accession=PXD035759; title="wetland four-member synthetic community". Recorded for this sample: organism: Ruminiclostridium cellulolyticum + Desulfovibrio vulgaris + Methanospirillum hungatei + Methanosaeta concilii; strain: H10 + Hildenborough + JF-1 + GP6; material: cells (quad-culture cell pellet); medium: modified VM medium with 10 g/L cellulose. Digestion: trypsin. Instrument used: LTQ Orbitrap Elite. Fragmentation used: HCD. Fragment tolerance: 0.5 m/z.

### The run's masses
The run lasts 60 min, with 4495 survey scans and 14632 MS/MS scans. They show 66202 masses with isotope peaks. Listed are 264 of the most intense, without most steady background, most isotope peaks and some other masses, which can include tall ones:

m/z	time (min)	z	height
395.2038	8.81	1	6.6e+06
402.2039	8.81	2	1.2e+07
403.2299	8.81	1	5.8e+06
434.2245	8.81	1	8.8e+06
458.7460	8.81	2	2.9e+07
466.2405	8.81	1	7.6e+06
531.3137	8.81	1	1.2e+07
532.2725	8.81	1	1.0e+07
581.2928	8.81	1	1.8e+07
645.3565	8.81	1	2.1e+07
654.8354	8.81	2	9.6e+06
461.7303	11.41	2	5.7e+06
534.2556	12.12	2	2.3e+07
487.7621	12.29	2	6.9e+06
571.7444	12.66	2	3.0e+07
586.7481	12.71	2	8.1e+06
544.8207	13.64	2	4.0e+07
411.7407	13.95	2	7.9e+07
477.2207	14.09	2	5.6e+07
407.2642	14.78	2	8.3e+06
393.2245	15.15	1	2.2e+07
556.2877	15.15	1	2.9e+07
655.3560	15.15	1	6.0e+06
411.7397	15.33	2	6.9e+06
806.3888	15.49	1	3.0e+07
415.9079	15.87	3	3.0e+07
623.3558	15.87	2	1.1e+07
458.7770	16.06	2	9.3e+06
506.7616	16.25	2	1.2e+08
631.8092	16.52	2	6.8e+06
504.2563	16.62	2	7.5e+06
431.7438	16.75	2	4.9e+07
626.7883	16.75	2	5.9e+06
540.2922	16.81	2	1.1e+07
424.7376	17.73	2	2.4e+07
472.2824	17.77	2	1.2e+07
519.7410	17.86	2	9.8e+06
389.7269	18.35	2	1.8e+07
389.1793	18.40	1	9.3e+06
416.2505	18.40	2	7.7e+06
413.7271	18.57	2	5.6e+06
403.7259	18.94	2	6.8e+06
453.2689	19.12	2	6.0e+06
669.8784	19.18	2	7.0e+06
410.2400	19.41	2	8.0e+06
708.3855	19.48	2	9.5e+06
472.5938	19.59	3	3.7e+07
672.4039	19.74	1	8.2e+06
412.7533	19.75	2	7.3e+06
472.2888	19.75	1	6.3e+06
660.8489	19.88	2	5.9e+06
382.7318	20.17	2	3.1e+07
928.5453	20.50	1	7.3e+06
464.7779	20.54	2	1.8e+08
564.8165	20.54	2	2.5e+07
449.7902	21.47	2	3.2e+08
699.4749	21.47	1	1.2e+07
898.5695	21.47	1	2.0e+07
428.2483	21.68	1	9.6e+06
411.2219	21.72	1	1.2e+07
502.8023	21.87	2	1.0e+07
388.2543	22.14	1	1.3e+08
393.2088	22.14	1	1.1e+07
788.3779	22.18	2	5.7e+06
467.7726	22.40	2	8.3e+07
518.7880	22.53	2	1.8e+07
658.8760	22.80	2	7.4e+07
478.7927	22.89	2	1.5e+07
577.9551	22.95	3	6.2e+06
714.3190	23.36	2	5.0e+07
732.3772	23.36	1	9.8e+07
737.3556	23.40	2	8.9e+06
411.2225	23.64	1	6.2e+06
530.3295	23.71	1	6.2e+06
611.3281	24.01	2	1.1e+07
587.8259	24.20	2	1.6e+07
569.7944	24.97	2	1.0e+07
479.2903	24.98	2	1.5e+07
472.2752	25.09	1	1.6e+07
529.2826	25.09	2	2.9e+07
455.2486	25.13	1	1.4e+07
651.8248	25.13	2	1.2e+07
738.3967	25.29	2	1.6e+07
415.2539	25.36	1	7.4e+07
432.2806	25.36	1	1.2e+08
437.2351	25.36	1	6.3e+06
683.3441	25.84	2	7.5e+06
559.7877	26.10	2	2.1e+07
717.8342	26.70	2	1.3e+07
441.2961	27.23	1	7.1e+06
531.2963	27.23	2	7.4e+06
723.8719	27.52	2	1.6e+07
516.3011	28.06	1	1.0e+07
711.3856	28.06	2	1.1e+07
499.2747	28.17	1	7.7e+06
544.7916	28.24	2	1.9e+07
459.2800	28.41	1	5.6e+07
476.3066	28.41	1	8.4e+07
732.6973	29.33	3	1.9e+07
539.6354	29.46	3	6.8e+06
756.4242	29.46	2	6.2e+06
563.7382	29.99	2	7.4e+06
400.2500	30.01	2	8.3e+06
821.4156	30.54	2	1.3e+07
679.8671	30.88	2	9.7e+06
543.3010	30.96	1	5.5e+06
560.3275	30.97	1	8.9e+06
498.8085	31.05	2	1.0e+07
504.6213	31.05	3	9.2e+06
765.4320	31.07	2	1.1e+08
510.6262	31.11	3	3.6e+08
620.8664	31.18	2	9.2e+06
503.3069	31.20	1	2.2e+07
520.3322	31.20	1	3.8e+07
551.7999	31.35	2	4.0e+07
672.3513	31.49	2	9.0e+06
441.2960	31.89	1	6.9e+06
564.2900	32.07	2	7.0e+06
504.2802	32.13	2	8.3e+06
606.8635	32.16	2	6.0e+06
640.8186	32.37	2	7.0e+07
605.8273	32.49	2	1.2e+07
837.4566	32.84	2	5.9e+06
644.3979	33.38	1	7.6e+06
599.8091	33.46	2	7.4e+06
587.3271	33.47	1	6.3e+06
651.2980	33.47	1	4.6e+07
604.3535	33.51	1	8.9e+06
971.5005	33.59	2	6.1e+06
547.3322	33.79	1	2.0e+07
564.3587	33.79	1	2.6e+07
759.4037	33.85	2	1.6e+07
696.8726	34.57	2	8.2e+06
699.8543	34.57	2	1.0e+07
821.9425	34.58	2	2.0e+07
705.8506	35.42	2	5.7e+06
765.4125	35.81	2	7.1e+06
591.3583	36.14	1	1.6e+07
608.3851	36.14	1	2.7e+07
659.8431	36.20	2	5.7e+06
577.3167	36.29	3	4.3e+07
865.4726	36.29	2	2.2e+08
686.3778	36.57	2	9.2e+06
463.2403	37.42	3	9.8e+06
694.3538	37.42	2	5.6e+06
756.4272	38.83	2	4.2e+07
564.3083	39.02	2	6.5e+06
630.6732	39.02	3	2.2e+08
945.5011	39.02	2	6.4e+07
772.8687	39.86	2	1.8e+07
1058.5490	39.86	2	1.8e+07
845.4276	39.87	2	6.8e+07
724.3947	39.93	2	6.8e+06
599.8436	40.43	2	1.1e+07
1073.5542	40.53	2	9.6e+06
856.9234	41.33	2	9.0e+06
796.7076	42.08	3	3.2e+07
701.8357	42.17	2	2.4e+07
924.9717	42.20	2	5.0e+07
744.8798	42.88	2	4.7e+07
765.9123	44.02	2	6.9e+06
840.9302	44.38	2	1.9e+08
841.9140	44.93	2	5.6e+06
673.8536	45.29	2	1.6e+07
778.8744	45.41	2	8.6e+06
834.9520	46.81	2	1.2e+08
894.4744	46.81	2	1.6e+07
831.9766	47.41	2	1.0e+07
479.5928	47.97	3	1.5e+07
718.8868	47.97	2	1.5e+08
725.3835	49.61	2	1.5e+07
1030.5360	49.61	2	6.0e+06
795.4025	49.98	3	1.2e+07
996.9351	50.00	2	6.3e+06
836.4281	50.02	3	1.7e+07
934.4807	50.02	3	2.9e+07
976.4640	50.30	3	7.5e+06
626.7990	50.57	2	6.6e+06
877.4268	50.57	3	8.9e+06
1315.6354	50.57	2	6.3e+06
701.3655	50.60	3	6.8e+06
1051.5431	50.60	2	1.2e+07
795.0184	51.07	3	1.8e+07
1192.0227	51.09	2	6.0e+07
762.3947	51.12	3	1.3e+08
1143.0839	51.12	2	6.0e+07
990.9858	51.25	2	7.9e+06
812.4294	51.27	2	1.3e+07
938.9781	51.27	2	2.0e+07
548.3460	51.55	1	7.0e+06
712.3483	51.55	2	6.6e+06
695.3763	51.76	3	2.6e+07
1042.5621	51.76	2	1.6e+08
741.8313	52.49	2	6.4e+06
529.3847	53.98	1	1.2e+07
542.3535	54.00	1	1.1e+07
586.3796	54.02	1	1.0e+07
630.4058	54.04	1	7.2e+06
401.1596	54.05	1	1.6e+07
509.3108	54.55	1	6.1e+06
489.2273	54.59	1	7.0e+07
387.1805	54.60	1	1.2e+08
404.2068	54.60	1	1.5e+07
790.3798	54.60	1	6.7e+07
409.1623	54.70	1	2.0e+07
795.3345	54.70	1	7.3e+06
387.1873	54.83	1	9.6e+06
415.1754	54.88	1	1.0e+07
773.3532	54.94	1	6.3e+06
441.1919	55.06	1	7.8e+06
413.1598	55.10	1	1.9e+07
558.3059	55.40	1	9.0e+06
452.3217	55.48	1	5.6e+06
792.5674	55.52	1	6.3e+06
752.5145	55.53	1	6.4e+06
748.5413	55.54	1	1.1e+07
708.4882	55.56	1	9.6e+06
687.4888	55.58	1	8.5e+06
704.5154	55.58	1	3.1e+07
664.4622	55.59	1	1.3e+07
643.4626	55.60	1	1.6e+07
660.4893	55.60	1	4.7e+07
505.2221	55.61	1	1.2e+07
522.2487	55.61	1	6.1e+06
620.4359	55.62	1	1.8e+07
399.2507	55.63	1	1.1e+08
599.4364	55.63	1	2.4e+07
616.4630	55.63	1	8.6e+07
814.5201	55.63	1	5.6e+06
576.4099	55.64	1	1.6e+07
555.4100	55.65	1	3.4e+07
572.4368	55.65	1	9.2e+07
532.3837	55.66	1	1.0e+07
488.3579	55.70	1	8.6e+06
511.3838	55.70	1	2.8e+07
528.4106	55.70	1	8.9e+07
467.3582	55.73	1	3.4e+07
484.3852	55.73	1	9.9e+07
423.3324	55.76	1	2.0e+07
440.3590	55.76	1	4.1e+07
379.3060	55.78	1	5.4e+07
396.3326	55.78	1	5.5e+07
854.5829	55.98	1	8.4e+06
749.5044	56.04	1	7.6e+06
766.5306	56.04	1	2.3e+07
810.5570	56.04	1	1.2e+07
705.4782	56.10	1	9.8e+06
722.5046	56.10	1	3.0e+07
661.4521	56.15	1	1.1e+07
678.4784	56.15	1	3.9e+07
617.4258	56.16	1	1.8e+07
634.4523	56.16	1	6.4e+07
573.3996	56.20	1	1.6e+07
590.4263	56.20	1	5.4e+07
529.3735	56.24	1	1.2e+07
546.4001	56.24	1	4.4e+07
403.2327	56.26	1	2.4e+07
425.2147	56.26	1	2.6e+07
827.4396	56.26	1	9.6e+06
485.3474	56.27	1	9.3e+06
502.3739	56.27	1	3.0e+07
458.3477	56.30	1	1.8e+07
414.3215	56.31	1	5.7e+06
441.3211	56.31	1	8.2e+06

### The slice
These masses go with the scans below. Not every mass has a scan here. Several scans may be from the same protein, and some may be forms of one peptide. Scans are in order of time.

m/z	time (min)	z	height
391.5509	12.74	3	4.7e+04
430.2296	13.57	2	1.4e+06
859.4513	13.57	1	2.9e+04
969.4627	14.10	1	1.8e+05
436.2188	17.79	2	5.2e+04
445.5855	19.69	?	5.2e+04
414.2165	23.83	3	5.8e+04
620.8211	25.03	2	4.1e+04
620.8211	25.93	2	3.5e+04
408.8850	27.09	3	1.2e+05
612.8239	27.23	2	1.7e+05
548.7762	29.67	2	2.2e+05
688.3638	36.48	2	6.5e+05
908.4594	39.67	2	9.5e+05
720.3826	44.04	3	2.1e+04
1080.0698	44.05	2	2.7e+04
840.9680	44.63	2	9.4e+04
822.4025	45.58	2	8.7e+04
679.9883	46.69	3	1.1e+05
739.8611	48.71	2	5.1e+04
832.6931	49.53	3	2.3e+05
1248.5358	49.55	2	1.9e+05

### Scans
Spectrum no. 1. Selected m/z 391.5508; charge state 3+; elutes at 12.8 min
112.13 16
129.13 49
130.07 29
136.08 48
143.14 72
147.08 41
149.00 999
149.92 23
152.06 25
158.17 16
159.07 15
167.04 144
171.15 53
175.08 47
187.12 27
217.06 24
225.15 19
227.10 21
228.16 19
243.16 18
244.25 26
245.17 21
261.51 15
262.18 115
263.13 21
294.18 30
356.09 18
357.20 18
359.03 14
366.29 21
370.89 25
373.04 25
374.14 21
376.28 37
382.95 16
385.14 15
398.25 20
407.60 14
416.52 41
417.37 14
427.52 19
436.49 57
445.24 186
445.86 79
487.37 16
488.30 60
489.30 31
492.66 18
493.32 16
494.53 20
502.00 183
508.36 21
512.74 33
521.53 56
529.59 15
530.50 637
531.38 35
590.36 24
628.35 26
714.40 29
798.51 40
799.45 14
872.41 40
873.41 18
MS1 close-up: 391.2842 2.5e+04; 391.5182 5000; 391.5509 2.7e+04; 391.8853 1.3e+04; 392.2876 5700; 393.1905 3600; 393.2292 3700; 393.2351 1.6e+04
Annotated peaks: {"y(10)²⁺": 530.50, "y(8)²⁺": 445.24, "y(9)²⁺": 502.00, "y(2)": 262.18, "a(2)": 143.14, "y(4)": 488.30, "b(2)": 171.15, "y(1)": 175.08, "y(6)²⁺": 366.29}
Candidate sequences: {"LGLGTSRPESR": "almost certain"}
Source protein: Small ribosomal subunit protein uS4 (rpsD, B8I807)

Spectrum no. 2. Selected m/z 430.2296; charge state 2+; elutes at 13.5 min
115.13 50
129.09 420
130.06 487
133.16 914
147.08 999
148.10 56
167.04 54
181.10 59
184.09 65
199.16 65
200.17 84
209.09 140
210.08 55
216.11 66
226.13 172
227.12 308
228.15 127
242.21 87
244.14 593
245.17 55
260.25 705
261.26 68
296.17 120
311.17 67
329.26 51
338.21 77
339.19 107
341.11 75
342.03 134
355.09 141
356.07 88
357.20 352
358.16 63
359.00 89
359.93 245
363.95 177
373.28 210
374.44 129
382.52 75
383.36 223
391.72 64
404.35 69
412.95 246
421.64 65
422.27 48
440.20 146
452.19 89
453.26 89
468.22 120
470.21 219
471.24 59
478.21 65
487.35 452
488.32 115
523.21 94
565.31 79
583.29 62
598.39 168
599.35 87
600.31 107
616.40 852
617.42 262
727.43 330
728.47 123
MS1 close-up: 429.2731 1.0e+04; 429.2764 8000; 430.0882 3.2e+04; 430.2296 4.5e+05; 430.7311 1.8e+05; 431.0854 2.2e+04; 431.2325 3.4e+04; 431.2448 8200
Annotated peaks: {"y(1)": 147.08, "y(5)": 616.40, "y(2)": 260.25, "b(2)": 244.14, "y(4)": 487.35, "y(1)-H2O": 129.09, "b(2)-NH3": 227.12, "y(5) isotope": 617.42, "b(4)-NH3": 470.21, "y(3)": 373.28, "b(2)-H2O": 226.13, "y(5)-H2O": 598.39, "b(3)-H2O": 355.09, "y(4) isotope": 488.32, "b(5)": 600.31, "y(2)-H2O": 242.21, "a(2)": 216.11, "b(5)-NH3": 583.29, "b(4)-NH3 isotope": 471.24}
Candidate sequences: {"DQENIIK": "almost certain"}
Source protein: PpiC-type peptidyl-prolyl cis-trans isomerase (Ccel_0751, B8I7X2)

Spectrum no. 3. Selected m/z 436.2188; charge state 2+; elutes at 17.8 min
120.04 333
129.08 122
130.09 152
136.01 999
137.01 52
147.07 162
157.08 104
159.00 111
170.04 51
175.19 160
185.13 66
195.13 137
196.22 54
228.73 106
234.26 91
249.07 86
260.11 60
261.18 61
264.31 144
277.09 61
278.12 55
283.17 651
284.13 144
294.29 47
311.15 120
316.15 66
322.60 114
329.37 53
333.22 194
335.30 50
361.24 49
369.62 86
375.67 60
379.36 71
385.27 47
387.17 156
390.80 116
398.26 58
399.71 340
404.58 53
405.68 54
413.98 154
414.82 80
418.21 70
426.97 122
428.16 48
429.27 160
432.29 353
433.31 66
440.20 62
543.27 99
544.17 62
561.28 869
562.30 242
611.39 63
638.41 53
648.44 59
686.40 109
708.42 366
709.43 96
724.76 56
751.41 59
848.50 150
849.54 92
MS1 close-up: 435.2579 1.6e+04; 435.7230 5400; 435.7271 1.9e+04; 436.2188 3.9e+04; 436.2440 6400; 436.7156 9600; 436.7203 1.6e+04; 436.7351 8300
Annotated peaks: {"y(5)": 561.28, "a(2)": 283.17, "y(6)": 708.42, "y(4)": 432.29, "immonium F": 120.04, "y(5) isotope": 562.30, "y(3)": 333.22, "y(1)": 175.19, "b(2)": 311.15, "y(1)-H2O": 157.08, "y(5)-H2O": 543.27, "y(6) isotope": 709.43, "y(3)-NH3": 316.15, "y(4) isotope": 433.31, "b(3)": 440.20}
Candidate sequences: {"YFEVASR": "highly likely"}
Source protein: Small ribosomal subunit protein uS4 (rpsD, B8I807)

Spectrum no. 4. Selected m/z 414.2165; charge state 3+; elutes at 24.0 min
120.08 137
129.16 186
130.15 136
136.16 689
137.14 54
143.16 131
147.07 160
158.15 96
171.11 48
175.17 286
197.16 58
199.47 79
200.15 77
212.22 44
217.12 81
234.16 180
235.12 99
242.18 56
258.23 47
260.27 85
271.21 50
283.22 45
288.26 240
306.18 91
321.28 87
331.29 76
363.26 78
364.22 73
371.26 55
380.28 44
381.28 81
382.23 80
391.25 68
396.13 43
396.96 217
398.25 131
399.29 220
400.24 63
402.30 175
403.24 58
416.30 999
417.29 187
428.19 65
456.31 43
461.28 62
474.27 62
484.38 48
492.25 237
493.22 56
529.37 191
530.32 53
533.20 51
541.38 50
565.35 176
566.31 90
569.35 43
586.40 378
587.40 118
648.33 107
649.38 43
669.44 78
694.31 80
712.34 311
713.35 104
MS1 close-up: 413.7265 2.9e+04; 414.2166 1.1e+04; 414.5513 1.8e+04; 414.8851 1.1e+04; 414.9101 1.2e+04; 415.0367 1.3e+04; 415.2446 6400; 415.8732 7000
Annotated peaks: {"y(3)": 416.30, "immonium Y": 136.16, "y(5)": 586.40, "b(6)": 712.34, "y(1)": 175.17, "y(2)": 288.26, "b(4)": 492.25, "y(3)-NH3": 399.29, "y(4)": 529.37, "y(3) isotope": 417.29, "y(3)-H2O": 398.25, "y(5) isotope": 587.40, "b(6) isotope": 713.35, "y(1)-NH3": 158.15, "b(6)-H2O": 694.31, "b(3)": 363.26, "y(3)-NH3 isotope": 400.24, "b(4) isotope": 493.22, "y(4) isotope": 530.32, "y(2)-NH3": 271.21, "b(2)-H2O": 258.23}
Candidate sequences: {"KM[Oxidation]SEYGIQLR": "almost certain"}
Source protein: Small ribosomal subunit protein uS4 (rpsD, B8I807)

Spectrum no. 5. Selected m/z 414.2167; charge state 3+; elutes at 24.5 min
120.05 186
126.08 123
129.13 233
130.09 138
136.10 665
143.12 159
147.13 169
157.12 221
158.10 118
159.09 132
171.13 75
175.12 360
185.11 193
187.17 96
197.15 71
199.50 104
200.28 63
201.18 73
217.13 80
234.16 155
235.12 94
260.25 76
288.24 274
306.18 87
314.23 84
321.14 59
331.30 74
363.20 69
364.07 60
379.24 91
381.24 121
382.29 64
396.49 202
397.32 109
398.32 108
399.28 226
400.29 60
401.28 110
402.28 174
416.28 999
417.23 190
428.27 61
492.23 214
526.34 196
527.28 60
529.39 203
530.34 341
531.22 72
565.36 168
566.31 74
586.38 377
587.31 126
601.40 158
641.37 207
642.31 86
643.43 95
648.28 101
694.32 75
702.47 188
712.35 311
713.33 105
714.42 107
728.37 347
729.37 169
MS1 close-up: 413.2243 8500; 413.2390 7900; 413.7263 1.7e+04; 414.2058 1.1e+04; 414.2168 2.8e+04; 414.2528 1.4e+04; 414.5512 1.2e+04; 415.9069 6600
Same precursor as scan 4 and at about the same time. Recurring here: that scan's b(3), b(4), b(6), y(1), y(2), y(3), y(4) and y(5).
Annotated peaks: {"y(3)": 416.28, "immonium Y": 136.10, "y(5)": 586.38, "y(1)": 175.12, "b(6)": 712.35, "y(2)": 288.24, "y(3)-NH3": 399.28, "y(1)-H2O": 157.12, "b(4)": 492.23, "y(4)": 529.39, "y(3) isotope": 417.23, "y(5) isotope": 587.31, "b(6) isotope": 713.33, "b(6)-H2O": 694.32, "b(3)": 363.20, "y(3)-NH3 isotope": 400.29}
Candidate sequences: {"KM[Oxidation]SEYGIQLR": "almost certain"}
Source protein: Small ribosomal subunit protein uS4 (rpsD, B8I807)

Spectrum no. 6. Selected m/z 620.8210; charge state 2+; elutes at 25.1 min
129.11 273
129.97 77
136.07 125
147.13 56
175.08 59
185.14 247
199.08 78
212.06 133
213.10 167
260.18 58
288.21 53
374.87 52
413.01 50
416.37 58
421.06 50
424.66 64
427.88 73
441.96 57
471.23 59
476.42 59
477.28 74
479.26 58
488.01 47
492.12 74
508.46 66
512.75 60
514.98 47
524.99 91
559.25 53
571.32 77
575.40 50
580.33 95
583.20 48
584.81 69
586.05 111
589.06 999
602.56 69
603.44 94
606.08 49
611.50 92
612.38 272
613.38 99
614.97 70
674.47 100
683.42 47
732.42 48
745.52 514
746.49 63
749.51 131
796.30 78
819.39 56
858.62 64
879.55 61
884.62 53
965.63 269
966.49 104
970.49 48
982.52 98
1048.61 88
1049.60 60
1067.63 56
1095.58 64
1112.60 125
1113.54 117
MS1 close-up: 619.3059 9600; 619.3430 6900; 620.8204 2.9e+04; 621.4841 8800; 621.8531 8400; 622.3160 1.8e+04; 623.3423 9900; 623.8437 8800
The same neutral mass as scan 4, in a different charge state. Recurring here: scan 4's b(4), y(1), y(2) and y(3).
Annotated peaks: {"y(8)": 965.63, "y(6)": 749.51, "y(9)": 1112.60, "immonium Y": 136.07, "y(8) isotope": 966.49, "b(9)-H2O": 1048.61, "b(4)": 492.12, "y(9)-NH3": 1095.58, "y(1)": 175.08, "y(3)": 416.37, "y(2)": 288.21, "y(6)-NH3": 732.42}
Candidate sequences: {"KM[Oxidation]SEYGIQLR": "almost certain"}
Source protein: Small ribosomal subunit protein uS4 (rpsD, B8I807)

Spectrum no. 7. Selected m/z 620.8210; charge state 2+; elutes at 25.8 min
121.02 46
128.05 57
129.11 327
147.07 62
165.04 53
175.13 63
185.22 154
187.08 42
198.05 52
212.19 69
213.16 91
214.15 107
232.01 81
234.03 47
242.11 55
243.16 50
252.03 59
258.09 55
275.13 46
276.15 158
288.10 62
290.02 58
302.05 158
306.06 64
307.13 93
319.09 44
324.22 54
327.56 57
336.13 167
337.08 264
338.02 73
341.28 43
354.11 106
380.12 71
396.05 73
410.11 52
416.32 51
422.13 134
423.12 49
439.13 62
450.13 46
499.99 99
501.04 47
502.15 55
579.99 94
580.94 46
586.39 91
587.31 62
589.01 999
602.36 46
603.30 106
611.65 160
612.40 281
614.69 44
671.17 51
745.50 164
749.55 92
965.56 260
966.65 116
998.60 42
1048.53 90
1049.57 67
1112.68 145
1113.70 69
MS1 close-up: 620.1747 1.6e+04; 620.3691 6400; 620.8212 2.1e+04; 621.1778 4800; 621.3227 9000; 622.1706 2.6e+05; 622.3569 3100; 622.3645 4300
Same precursor as scan 6. Shared peaks include scan 6's y(1), y(2), y(3), y(6), y(8) and y(9).
Annotated peaks: {"y(8)": 965.56, "precursor-H2O²⁺": 611.65, "b(2)": 276.15, "y(9)": 1112.68, "y(8) isotope": 966.65, "y(6)": 749.55, "y(5)": 586.39, "b(9)-H2O": 1048.53, "y(9) isotope": 1113.70, "y(1)": 175.13, "y(2)": 288.10, "b(2)-H2O": 258.09, "y(3)": 416.32}
Candidate sequences: {"KM[Oxidation]SEYGIQLR": "almost certain"}
Source protein: Small ribosomal subunit protein uS4 (rpsD, B8I807)

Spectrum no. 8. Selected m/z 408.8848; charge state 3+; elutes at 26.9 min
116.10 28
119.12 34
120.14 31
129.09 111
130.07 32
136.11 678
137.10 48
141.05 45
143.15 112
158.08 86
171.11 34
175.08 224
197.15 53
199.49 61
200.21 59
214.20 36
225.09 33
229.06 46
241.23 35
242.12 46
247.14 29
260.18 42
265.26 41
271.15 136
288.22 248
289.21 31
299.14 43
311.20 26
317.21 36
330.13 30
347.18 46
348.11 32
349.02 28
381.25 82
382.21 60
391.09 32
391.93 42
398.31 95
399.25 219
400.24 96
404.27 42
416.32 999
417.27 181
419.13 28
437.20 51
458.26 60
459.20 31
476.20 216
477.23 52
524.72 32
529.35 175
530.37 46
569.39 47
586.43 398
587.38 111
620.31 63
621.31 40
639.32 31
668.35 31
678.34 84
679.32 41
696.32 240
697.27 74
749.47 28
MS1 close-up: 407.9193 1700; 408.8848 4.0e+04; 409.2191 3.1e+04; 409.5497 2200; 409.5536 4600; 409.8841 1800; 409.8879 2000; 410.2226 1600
Relative to scan 6, this peptide measures about 15.99 Da lighter. Shared peaks include scan 6's y(1), y(2), y(3) and y(6). Moved by the same mass: scan 6's b(4) to 476.20.
Annotated peaks: {"y(3)": 416.32, "immonium Y": 136.11, "y(5)": 586.43, "y(2)": 288.22, "b(6)": 696.32, "y(1)": 175.08, "y(3)-NH3": 399.25, "b(4)": 476.20, "y(3) isotope": 417.27, "y(4)": 529.35, "y(2)-NH3": 271.15, "y(5) isotope": 587.38, "y(3)-H2O": 398.31, "y(1)-NH3": 158.08, "b(6)-H2O": 678.34, "b(6) isotope": 697.27, "b(4)-H2O": 458.26, "b(4) isotope": 477.23, "b(3)": 347.18, "y(4) isotope": 530.37, "b(2)-H2O": 242.12, "b(2)": 260.18, "b(5)": 639.32, "b(3)-NH3": 330.13, "y(6)": 749.47}
Candidate sequences: {"KMSEYGIQLR": "almost certain"}
Source protein: Small ribosomal subunit protein uS4 (rpsD, B8I807)

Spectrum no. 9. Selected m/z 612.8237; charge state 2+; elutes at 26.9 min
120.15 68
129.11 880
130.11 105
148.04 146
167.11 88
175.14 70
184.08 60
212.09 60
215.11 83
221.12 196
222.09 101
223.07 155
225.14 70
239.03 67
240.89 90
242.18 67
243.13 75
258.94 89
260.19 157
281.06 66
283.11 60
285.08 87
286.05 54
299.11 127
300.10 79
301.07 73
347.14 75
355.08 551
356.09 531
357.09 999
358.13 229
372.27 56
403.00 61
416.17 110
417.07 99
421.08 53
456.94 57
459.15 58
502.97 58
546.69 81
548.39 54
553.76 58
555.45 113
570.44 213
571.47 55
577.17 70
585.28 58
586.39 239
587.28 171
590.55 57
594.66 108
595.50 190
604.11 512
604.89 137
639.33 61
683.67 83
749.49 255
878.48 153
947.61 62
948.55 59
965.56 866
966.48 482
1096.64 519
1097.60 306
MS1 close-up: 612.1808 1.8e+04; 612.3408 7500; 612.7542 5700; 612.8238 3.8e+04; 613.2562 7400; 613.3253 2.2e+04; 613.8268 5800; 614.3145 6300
Same neutral mass as scan 8, in a different charge state and at about the same time. The peaks in common include that scan's b(2), b(3), b(5), y(1), y(3), y(5) and y(6).
Annotated peaks: {"y(8)": 965.56, "y(9)": 1096.64, "precursor-H2O²⁺": 604.11, "y(8) isotope": 966.48, "y(9) isotope": 1097.60, "y(6)": 749.49, "y(5)": 586.39, "b(2)": 260.19, "y(7)": 878.48, "y(3)": 416.17, "b(3)": 347.14, "b(2)-NH3": 243.13, "y(1)": 175.14, "b(2)-H2O": 242.18, "y(8)-H2O": 947.61, "b(5)": 639.33, "b(4)-NH3": 459.15}
Candidate sequences: {"KMSEYGIQLR": "almost certain"}
Source protein: Small ribosomal subunit protein uS4 (rpsD, B8I807)

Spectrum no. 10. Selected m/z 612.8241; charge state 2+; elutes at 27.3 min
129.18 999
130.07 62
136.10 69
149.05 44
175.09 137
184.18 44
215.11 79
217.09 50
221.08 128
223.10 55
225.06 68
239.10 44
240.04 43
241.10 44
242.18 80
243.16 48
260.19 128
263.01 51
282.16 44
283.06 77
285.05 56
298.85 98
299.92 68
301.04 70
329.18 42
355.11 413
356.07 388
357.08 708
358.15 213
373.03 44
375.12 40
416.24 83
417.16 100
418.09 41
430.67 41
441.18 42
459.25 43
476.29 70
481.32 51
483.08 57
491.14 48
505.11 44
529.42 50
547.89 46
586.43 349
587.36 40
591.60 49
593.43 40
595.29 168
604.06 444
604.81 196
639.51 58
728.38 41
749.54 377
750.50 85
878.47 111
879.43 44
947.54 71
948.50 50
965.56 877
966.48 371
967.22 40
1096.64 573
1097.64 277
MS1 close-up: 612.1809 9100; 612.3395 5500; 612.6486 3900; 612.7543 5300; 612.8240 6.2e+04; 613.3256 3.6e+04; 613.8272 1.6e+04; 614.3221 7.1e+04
Same precursor as scan 9 and at about the same time. The peaks in common include that scan's b(5), y(1), y(3), y(5), y(6), y(7), y(8) and y(9).
Annotated peaks: {"y(8)": 965.56, "y(9)": 1096.64, "precursor-H2O²⁺": 604.06, "y(6)": 749.54, "y(8) isotope": 966.48, "y(5)": 586.43, "y(9) isotope": 1097.64, "precursor-NH3²⁺": 604.81, "y(1)": 175.09, "b(2)": 260.19, "y(7)": 878.47, "y(6) isotope": 750.50, "y(3)": 416.24, "b(2)-H2O": 242.18, "y(8)-H2O": 947.54, "b(4)": 476.29, "immonium Y": 136.10, "b(5)": 639.51, "y(4)": 529.42, "y(7) isotope": 879.43, "b(4)-NH3": 459.25, "b(3)-H2O": 329.18, "y(5) isotope": 587.36}
Candidate sequences: {"KMSEYGIQLR": "almost certain"}
Source protein: Small ribosomal subunit protein uS4 (rpsD, B8I807)

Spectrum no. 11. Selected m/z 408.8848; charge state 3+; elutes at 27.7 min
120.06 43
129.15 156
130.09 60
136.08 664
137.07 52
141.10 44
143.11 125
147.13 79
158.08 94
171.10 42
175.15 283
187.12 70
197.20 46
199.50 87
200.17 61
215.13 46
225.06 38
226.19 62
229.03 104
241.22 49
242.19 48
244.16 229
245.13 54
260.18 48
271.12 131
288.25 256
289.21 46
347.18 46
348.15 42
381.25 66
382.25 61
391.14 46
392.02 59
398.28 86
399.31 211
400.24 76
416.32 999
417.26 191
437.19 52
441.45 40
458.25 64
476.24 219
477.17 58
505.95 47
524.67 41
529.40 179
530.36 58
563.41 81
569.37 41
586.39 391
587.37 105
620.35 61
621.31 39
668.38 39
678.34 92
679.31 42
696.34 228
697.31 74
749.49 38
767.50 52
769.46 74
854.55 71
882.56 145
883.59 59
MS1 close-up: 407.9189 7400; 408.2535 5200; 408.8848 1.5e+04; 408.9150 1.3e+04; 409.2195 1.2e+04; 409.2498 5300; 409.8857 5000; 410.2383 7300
Same precursor as scan 8. Shared peaks include that scan's b(4), b(6), y(1), y(2), y(3), y(4), y(5) and y(6).
Annotated peaks: {"y(3)": 416.32, "immonium Y": 136.08, "y(5)": 586.39, "y(1)": 175.15, "y(2)": 288.25, "b(6)": 696.34, "b(4)": 476.24, "y(3)-NH3": 399.31, "y(3) isotope": 417.26, "y(4)": 529.40, "y(2)-NH3": 271.12, "y(5) isotope": 587.37, "y(1)-NH3": 158.08, "b(6)-H2O": 678.34, "y(3)-H2O": 398.28, "y(3)-NH3 isotope": 400.24, "b(6) isotope": 697.31, "b(4)-H2O": 458.25, "b(4) isotope": 477.17, "y(4) isotope": 530.36, "b(2)": 260.18, "b(3)": 347.18, "y(6)": 749.49}
Candidate sequences: {"KMSEYGIQLR": "almost certain"}
Source protein: Small ribosomal subunit protein uS4 (rpsD, B8I807)

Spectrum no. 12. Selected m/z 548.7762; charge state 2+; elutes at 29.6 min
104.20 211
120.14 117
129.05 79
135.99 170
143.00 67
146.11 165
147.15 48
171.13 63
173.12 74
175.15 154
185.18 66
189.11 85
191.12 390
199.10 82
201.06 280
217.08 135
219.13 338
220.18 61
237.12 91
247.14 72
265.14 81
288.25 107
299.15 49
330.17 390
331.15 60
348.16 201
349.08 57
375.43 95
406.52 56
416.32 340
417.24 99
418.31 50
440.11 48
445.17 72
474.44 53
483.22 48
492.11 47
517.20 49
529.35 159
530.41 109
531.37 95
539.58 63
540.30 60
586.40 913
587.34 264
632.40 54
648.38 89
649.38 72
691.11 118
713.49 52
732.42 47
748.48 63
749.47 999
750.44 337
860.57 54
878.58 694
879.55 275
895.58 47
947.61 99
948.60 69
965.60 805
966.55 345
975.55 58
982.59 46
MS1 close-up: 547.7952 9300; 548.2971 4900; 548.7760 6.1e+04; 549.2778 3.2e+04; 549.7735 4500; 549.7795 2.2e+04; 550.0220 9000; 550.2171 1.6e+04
Against scan 8, this peptide measures about 128.09 Da lighter. Recurring here: that scan's y(1), y(2), y(3), y(4), y(5) and y(6). Shifted by that mass: scan 8's b(3) to 219.13 (b(2) here), b(4) to 348.16 (b(3) here).
Annotated peaks: {"y(6)": 749.47, "y(5)": 586.40, "y(8)": 965.60, "y(7)": 878.58, "b(3)-H2O": 330.17, "a(2)": 191.12, "y(8) isotope": 966.55, "y(3)": 416.32, "b(2)": 219.13, "y(6) isotope": 750.44, "b(2)-H2O": 201.06, "y(7) isotope": 879.55, "y(5) isotope": 587.34, "b(3)": 348.16, "immonium Y": 135.99, "y(4)": 529.35, "y(1)": 175.15, "y(2)": 288.25, "y(8)-H2O": 947.61, "y(3) isotope": 417.24, "y(6)²⁺": 375.43, "y(4)²⁺": 265.14, "y(7)-H2O": 860.57, "y(6)-NH3": 732.42}
Candidate sequences: {"MSEYGIQLR": "almost certain"}
Source protein: Small ribosomal subunit protein uS4 (rpsD, B8I807)

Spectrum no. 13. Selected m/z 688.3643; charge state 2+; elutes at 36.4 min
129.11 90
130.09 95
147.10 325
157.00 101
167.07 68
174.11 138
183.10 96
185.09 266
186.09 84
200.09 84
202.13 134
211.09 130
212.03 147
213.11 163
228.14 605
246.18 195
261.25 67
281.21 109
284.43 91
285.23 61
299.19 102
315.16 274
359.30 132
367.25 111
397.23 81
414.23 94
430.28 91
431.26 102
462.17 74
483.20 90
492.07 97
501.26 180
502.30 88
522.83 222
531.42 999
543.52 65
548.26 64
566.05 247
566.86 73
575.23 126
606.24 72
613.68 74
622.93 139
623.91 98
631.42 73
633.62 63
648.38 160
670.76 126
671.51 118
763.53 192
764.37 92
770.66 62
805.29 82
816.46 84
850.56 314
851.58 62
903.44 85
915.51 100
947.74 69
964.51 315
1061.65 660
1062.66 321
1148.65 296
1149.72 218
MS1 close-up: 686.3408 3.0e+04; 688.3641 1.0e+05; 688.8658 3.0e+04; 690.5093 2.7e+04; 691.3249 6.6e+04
Annotated peaks: {"y(10)²⁺": 531.42, "y(10)": 1061.65, "b(2)": 228.14, "y(1)": 147.10, "y(10) isotope": 1062.66, "y(9)": 964.51, "y(8)": 850.56, "y(11)": 1148.65, "b(3)": 315.16, "y(11) isotope": 1149.72, "y(2)": 246.18, "y(7)": 763.53, "y(5)": 501.26, "y(6)": 648.38, "y(3)": 359.30, "b(2)-NH3": 211.09, "y(1)-NH3": 130.09, "y(7) isotope": 764.37, "y(4)": 430.28, "y(1)-H2O": 129.11, "a(2)": 200.09, "y(6)-NH3": 631.42, "y(8) isotope": 851.58}
Candidate sequences: {"INSPNSDFAALVK": "almost certain"}
Source protein: PpiC-type peptidyl-prolyl cis-trans isomerase (Ccel_0751, B8I7X2)

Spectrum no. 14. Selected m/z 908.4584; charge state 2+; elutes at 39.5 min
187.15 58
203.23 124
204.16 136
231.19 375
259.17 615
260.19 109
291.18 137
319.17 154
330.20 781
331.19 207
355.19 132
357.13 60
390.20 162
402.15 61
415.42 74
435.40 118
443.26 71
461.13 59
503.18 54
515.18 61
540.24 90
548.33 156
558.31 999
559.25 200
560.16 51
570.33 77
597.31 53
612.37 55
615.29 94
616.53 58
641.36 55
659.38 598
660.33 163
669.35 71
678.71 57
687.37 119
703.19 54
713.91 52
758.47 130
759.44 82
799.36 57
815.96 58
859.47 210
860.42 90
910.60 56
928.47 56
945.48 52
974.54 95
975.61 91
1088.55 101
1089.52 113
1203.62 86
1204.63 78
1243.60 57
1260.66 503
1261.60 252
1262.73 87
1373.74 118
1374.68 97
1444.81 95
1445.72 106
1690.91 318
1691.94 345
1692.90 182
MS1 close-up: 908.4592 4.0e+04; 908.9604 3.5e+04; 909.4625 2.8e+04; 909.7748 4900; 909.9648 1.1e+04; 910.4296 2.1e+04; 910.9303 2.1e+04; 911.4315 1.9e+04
Annotated peaks: no ion series assigned
Candidate sequences: unidentified

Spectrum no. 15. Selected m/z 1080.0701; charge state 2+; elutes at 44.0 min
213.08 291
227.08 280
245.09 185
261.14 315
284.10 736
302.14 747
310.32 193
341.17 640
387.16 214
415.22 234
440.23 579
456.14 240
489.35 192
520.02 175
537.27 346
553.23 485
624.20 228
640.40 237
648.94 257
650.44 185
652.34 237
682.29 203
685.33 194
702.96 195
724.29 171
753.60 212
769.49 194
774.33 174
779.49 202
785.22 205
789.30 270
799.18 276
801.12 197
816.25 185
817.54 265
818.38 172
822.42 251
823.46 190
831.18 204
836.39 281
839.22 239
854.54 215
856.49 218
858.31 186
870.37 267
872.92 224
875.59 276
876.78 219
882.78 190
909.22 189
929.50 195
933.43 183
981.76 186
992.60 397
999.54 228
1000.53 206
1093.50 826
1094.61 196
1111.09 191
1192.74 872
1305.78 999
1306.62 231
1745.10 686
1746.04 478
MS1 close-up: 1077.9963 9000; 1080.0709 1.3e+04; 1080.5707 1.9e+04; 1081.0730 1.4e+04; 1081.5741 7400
Annotated peaks: {"y(12)": 1305.78, "y(11)": 1192.74, "y(10)": 1093.50, "b(3)": 302.14, "b(3)-H2O": 284.10, "y(16)": 1745.10, "y(16) isotope": 1746.04, "y(9)": 992.60, "y(4)": 537.27, "y(2)": 261.14, "b(2)-H2O": 213.08, "b(8)-H2O": 836.39, "b(4)": 415.22, "y(12) isotope": 1306.62, "y(16)²⁺": 872.92, "b(8)": 854.54, "a(4)": 387.16, "y(10) isotope": 1094.61, "y(17)²⁺": 929.50, "y(13)²⁺": 702.96, "y(5)": 650.44}
Candidate sequences: {"ETALPENVIVTGNGNLYINK": "almost certain"}
Source protein: Dipeptidylpeptidase IV N-terminal domain-containing protein (Ccel_2212, B8I4Q0)

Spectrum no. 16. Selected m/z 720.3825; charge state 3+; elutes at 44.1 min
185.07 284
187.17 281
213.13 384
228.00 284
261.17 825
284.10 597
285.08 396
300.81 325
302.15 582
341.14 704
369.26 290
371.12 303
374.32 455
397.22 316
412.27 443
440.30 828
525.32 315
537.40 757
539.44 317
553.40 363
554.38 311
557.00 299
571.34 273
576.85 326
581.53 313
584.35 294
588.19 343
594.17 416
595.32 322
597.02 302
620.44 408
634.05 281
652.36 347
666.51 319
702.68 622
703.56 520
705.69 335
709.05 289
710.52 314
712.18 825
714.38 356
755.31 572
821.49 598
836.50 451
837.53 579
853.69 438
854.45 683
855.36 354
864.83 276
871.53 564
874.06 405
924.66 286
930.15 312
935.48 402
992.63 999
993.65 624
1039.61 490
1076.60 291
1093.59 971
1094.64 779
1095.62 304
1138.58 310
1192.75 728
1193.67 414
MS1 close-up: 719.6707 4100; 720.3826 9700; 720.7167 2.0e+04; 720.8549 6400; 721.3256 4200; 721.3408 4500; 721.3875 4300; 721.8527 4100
Same neutral mass as scan 15, in a different charge state and at about the same time. Shared peaks include scan 15's b(3), b(8), y(2), y(4), y(9), y(10) and y(11).
Annotated peaks: {"y(9)": 992.63, "y(10)": 1093.59, "y(2)": 261.17, "y(10) isotope": 1094.64, "y(4)": 537.40, "y(11)": 1192.75, "b(8)": 854.45, "y(9) isotope": 993.65, "y(7)": 821.49, "b(3)": 302.15, "b(7) or b(15)²⁺": 755.31, "y(3)": 374.32, "y(11) isotope": 1193.67, "y(8)": 935.48, "b(2)-H2O": 213.13, "precursor-H2O³⁺": 714.38, "b(8) isotope": 855.36, "b(4)-H2O": 397.22, "y(11)²⁺": 597.02, "b(11)²⁺": 584.35, "y(10)-NH3": 1076.60}
Candidate sequences: {"ETALPENVIVTGNGNLYINK": "almost certain"}
Source protein: Dipeptidylpeptidase IV N-terminal domain-containing protein (Ccel_2212, B8I4Q0)

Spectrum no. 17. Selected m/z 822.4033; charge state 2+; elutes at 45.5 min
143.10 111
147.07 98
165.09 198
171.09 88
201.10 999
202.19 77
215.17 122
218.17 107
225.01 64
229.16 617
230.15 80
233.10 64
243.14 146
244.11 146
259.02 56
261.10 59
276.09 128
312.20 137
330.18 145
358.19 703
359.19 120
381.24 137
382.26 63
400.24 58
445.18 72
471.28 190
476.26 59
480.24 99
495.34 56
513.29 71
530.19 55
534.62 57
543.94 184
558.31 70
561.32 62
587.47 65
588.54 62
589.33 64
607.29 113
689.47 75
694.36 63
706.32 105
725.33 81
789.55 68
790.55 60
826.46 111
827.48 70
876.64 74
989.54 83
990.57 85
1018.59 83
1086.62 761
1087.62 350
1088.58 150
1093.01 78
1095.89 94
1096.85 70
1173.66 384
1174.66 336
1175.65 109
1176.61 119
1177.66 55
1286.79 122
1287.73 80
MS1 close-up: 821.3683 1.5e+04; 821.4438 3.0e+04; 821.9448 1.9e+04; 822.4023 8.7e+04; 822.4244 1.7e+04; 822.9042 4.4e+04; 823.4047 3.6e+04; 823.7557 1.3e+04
Annotated peaks: {"a(2)": 201.10, "y(9)": 1086.62, "b(3)": 358.19, "b(2)": 229.16, "y(10)": 1173.66, "y(9) isotope": 1087.62, "y(10) isotope": 1174.66, "b(4)": 471.28, "y(9)²⁺": 543.94, "a(3)": 330.18, "y(3)": 381.24, "y(11)": 1286.79, "b(3) isotope": 359.19, "y(7)": 826.46, "y(2)": 218.17, "y(4)": 480.24, "y(1)": 147.07, "y(8)": 989.54, "y(6)": 725.33, "y(11) isotope": 1287.73, "b(5)": 558.31, "y(7) isotope": 827.48, "y(10)²⁺": 587.47, "y(8)²⁺": 495.34, "a(5)": 530.19}
Candidate sequences: {"DIELSPYTNMVYAK": "almost certain"}
Source protein: Dipeptidylpeptidase IV N-terminal domain-containing protein (Ccel_2212, B8I4Q0)

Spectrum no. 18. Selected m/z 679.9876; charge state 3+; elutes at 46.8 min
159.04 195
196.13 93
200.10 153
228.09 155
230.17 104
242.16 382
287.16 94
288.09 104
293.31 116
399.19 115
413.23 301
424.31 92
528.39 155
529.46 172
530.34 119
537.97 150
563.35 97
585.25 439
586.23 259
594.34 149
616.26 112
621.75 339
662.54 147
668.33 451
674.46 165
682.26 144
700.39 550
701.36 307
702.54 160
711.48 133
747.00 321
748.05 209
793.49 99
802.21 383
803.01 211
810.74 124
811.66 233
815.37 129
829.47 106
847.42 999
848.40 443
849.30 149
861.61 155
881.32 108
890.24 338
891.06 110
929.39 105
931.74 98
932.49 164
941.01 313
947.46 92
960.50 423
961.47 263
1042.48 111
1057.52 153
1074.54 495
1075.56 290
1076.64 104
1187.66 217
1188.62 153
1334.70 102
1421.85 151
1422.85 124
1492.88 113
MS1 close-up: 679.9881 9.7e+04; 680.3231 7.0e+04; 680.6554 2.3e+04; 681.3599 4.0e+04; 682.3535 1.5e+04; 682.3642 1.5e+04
Annotated peaks: {"y(7)": 847.42, "y(6)": 700.39, "y(9)": 1074.54, "y(7) isotope": 848.40, "y(5)": 585.25, "y(8)": 960.50, "b(3)-H2O": 242.16, "y(16)²⁺": 890.24, "y(13)²⁺": 747.00, "y(6) isotope": 701.36, "y(3)": 413.23, "y(9) isotope": 1075.56, "y(8) isotope": 961.47, "y(10)": 1187.66, "b(2)": 159.04, "y(15)²⁺": 861.61, "y(4)": 528.39, "y(9)-NH3": 1057.52, "y(10) isotope": 1188.62, "y(12)": 1421.85, "y(9)²⁺": 537.97, "y(10)²⁺": 594.34, "y(6)-H2O": 682.26, "y(12)²⁺": 711.48, "y(12) isotope": 1422.85, "y(5)²⁺": 293.31, "y(7)-H2O": 829.47, "y(11)": 1334.70, "b(10)-NH3": 947.46, "y(7)²⁺": 424.31}
Candidate sequences: {"GTTGTQASFLNLFDGDHEK": "almost certain"}
Source protein: Adenylosuccinate lyase (Ccel_0723, B8I7U5)

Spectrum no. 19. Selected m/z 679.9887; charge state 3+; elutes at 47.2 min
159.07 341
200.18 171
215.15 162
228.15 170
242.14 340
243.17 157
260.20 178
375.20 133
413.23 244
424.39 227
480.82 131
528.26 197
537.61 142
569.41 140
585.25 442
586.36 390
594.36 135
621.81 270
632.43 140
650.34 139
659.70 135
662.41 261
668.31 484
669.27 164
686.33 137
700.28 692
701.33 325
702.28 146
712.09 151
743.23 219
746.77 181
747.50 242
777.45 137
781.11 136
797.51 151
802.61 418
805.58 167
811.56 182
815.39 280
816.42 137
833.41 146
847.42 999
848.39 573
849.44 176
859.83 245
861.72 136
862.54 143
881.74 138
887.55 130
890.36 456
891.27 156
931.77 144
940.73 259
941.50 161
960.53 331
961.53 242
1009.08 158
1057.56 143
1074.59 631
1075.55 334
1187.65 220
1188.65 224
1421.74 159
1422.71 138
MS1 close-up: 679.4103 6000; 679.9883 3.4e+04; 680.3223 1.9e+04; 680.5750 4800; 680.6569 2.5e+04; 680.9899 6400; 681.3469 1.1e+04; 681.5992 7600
The same precursor as scan 18 and at about the same time. Recurring here: that scan's y(7)²⁺, y(8), y(9), y(10), y(10)²⁺, y(12), y(15)²⁺ and y(16)²⁺.
Annotated peaks: {"y(7)": 847.42, "y(6)": 700.28, "y(9)": 1074.59, "y(7) isotope": 848.39, "y(11)²⁺": 668.31, "y(16)²⁺": 890.36, "y(5)": 585.25, "b(2)": 159.07, "b(3)-H2O": 242.14, "y(9) isotope": 1075.55, "y(8)": 960.53, "y(6) isotope": 701.33, "y(17)²⁺": 940.73, "y(3)": 413.23, "y(8) isotope": 961.53, "y(7)²⁺": 424.39, "y(10)": 1187.65, "y(4)": 528.26, "y(13)²⁺ or b(15)-H2O²⁺": 746.77, "b(3)": 260.20, "y(12)": 1421.74, "b(9)-H2O": 833.41, "y(12) isotope": 1422.71, "b(8)-H2O": 686.33, "y(15)²⁺": 861.72, "y(10)²⁺": 594.36, "y(8)²⁺": 480.82}
Candidate sequences: {"GTTGTQASFLNLFDGDHEK": "almost certain"}
Source protein: Adenylosuccinate lyase (Ccel_0723, B8I7U5)

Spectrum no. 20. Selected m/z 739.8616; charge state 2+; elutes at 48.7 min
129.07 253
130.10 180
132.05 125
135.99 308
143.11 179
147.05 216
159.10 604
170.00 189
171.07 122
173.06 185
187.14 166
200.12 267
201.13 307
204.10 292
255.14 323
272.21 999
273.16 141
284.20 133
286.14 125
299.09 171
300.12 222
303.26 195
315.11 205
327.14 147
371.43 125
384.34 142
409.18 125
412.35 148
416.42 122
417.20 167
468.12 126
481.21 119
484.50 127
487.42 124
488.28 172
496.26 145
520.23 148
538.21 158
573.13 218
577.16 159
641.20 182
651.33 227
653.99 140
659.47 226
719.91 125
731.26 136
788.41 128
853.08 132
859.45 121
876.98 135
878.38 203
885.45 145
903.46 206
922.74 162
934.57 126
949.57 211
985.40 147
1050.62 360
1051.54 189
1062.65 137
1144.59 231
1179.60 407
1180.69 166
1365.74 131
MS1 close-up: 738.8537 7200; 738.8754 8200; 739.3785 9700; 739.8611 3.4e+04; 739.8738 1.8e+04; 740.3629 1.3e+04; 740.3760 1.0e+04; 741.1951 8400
Annotated peaks: {"a(2)": 272.21, "y(10)": 1179.60, "y(9)": 1050.62, "y(2)": 204.10, "y(1)-H2O": 129.07, "y(6)": 659.47, "b(2)": 300.12, "y(1)": 147.05, "b(7)": 949.57, "y(8)": 903.46, "y(3)": 303.26, "y(9) isotope": 1051.54, "y(2)-NH3": 187.14, "y(10) isotope": 1180.69, "y(8)-H2O": 885.45, "y(7)": 788.41, "y(3)-NH3": 286.14, "y(4)": 416.42}
Candidate sequences: {"WLEFDEENLVGK": "almost certain"}
Source protein: Small ribosomal subunit protein uS4 (rpsD, B8I807)

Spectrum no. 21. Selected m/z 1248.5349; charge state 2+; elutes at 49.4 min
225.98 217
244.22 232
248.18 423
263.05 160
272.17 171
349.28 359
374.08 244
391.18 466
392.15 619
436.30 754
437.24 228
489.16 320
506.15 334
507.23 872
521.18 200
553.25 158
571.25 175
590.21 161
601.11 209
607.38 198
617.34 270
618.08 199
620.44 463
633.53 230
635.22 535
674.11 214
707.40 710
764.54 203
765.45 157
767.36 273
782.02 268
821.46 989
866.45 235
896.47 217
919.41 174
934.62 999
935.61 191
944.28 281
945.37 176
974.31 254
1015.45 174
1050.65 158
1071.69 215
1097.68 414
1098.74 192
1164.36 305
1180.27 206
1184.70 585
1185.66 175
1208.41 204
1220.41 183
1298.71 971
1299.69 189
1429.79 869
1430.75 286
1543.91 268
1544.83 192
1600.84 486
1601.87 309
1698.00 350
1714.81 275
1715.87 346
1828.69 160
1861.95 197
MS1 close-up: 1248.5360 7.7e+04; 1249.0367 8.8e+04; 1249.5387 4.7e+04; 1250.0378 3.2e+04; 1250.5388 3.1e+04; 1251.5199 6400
Annotated peaks: {"y(9)": 934.62, "y(8)": 821.46, "y(12)": 1298.71, "y(5)": 507.23, "y(13)": 1429.79, "y(4)": 436.30, "y(7)": 707.40, "y(11)": 1184.70, "b(5)": 635.22, "y(15)": 1600.84, "b(3)": 391.18, "y(6)": 620.44, "y(2)": 248.18, "y(10)": 1097.68, "y(3)": 349.28, "y(16) isotope": 1715.87, "b(4)": 506.15, "b(4)-NH3": 489.16, "y(15) isotope": 1601.87, "y(13) isotope": 1430.75, "y(16)": 1714.81, "b(5)-H2O": 617.34, "y(14)": 1543.91, "b(3)-NH3": 374.08, "b(2)": 244.22, "y(4) isotope": 437.24, "b(7)": 896.47, "b(5)-NH3": 618.08, "y(17)": 1861.95, "y(10) isotope": 1098.74, "y(14) isotope": 1544.83, "y(9) isotope": 935.61, "y(12) isotope": 1299.69, "y(11) isotope": 1185.66}
Candidate sequences: {"NEM[Oxidation]DEFNGNMNSYLNSLASTTK": "almost certain"}
Source protein: PpiC-type peptidyl-prolyl cis-trans isomerase (Ccel_0751, B8I7X2)

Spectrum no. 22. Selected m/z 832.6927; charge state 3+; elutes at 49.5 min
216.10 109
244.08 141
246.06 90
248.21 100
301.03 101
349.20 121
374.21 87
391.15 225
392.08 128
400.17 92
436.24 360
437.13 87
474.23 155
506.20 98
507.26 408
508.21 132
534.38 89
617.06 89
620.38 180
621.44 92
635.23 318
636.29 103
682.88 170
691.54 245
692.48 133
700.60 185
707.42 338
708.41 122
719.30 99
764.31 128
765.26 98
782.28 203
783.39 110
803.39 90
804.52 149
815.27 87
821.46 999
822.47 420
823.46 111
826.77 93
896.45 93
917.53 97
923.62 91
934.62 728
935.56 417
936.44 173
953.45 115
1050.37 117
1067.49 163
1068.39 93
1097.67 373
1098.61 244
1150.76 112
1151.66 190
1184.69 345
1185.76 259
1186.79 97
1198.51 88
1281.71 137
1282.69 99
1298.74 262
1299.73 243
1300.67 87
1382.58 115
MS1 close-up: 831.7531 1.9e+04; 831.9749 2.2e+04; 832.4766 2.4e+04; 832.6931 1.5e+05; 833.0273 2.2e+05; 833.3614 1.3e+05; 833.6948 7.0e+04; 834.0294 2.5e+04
The same neutral mass as scan 21, in a different charge state and at about the same time. The peaks in common include that scan's y(5), y(6), y(7), y(8), y(9), y(10), y(11) and y(12).
Annotated peaks: {"y(8)": 821.46, "y(9)": 934.62, "y(8) isotope": 822.47, "y(9) isotope": 935.56, "y(5)": 507.26, "y(10)": 1097.67, "y(4)": 436.24, "y(11)": 1184.69, "y(7)": 707.42, "b(5)": 635.23, "y(12)": 1298.74, "y(11) isotope": 1185.76, "y(10) isotope": 1098.61, "y(12) isotope": 1299.73, "b(3)": 391.15, "b(6)": 782.28, "b(12)²⁺": 700.60, "y(6)": 620.38, "b(9)": 1067.49, "b(2)": 244.08, "y(12)-NH3": 1281.71, "y(5) isotope": 508.21, "b(6)-H2O": 764.31, "y(7) isotope": 708.41, "y(3)": 349.20, "b(9)-NH3": 1050.37, "b(8)": 953.45, "b(6) isotope": 783.39, "a(2)": 216.10, "b(5) isotope": 636.29, "y(2)": 248.21, "y(12)-NH3 isotope": 1282.69, "b(4)": 506.20, "y(9)-NH3": 917.53, "b(9) isotope": 1068.39, "b(7)": 896.45, "precursor-H2O³⁺": 826.77, "y(6) isotope": 621.44, "b(10)": 1198.51, "y(4) isotope": 437.13}
Candidate sequences: {"NEM[Oxidation]DEFNGNMNSYLNSLASTTK": "almost certain"}
Source protein: PpiC-type peptidyl-prolyl cis-trans isomerase (Ccel_0751, B8I7X2)

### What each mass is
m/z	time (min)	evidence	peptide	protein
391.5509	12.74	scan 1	LGLGTSRPESR	rpsD
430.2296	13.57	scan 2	DQENIIK	PpiC-type peptidyl-prolyl cis-trans isomerase (B8I7X2)
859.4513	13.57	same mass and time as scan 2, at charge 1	DQENIIK	PpiC-type peptidyl-prolyl cis-trans isomerase (B8I7X2)
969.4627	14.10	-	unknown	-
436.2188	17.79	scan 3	YFEVASR	rpsD
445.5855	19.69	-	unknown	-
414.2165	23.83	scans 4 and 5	KM[Oxidation]SEYGIQLR	rpsD
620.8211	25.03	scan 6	KM[Oxidation]SEYGIQLR	rpsD
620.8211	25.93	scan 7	KM[Oxidation]SEYGIQLR	rpsD
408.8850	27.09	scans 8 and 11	KMSEYGIQLR	rpsD
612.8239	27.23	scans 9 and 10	KMSEYGIQLR	rpsD
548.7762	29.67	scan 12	MSEYGIQLR	rpsD
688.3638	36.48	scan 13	INSPNSDFAALVK	PpiC-type peptidyl-prolyl cis-trans isomerase (B8I7X2)
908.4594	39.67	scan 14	unknown	-
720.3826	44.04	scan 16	ETALPENVIVTGNGNLYINK	Dipeptidylpeptidase IV N-terminal domain-containing protein (B8I4Q0)
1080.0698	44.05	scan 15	ETALPENVIVTGNGNLYINK	Dipeptidylpeptidase IV N-terminal domain-containing protein (B8I4Q0)
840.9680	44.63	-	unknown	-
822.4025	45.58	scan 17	DIELSPYTNMVYAK	Dipeptidylpeptidase IV N-terminal domain-containing protein (B8I4Q0)
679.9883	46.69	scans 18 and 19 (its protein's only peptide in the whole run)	GTTGTQASFLNLFDGDHEK	Adenylosuccinate lyase (B8I7U5) (rests on one peptide)
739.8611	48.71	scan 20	WLEFDEENLVGK	rpsD
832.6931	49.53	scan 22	NEM[Oxidation]DEFNGNMNSYLNSLASTTK	PpiC-type peptidyl-prolyl cis-trans isomerase (B8I7X2)
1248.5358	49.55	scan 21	NEM[Oxidation]DEFNGNMNSYLNSLASTTK	PpiC-type peptidyl-prolyl cis-trans isomerase (B8I7X2)

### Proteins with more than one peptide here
- Scans 1, 3, 4, 5, 6, 7, 8, 9, 10, 11, 12 and 20: 5 peptides of Small ribosomal subunit protein uS4 (rpsD, B8I807). These scans cover residues 49-58, 77-83, 107-117 and 172-183 of its 208 residues.
- Scans 2, 13, 21 and 22: 3 peptides of PpiC-type peptidyl-prolyl cis-trans isomerase (Ccel_0751, B8I7X2). These scans cover residues 115-143 and 230-242 of its 347 residues.
- Scans 15, 16 and 17: 2 peptides of Dipeptidylpeptidase IV N-terminal domain-containing protein (Ccel_2212, B8I4Q0). These scans cover residues 155-168 and 284-303 of its 348 residues.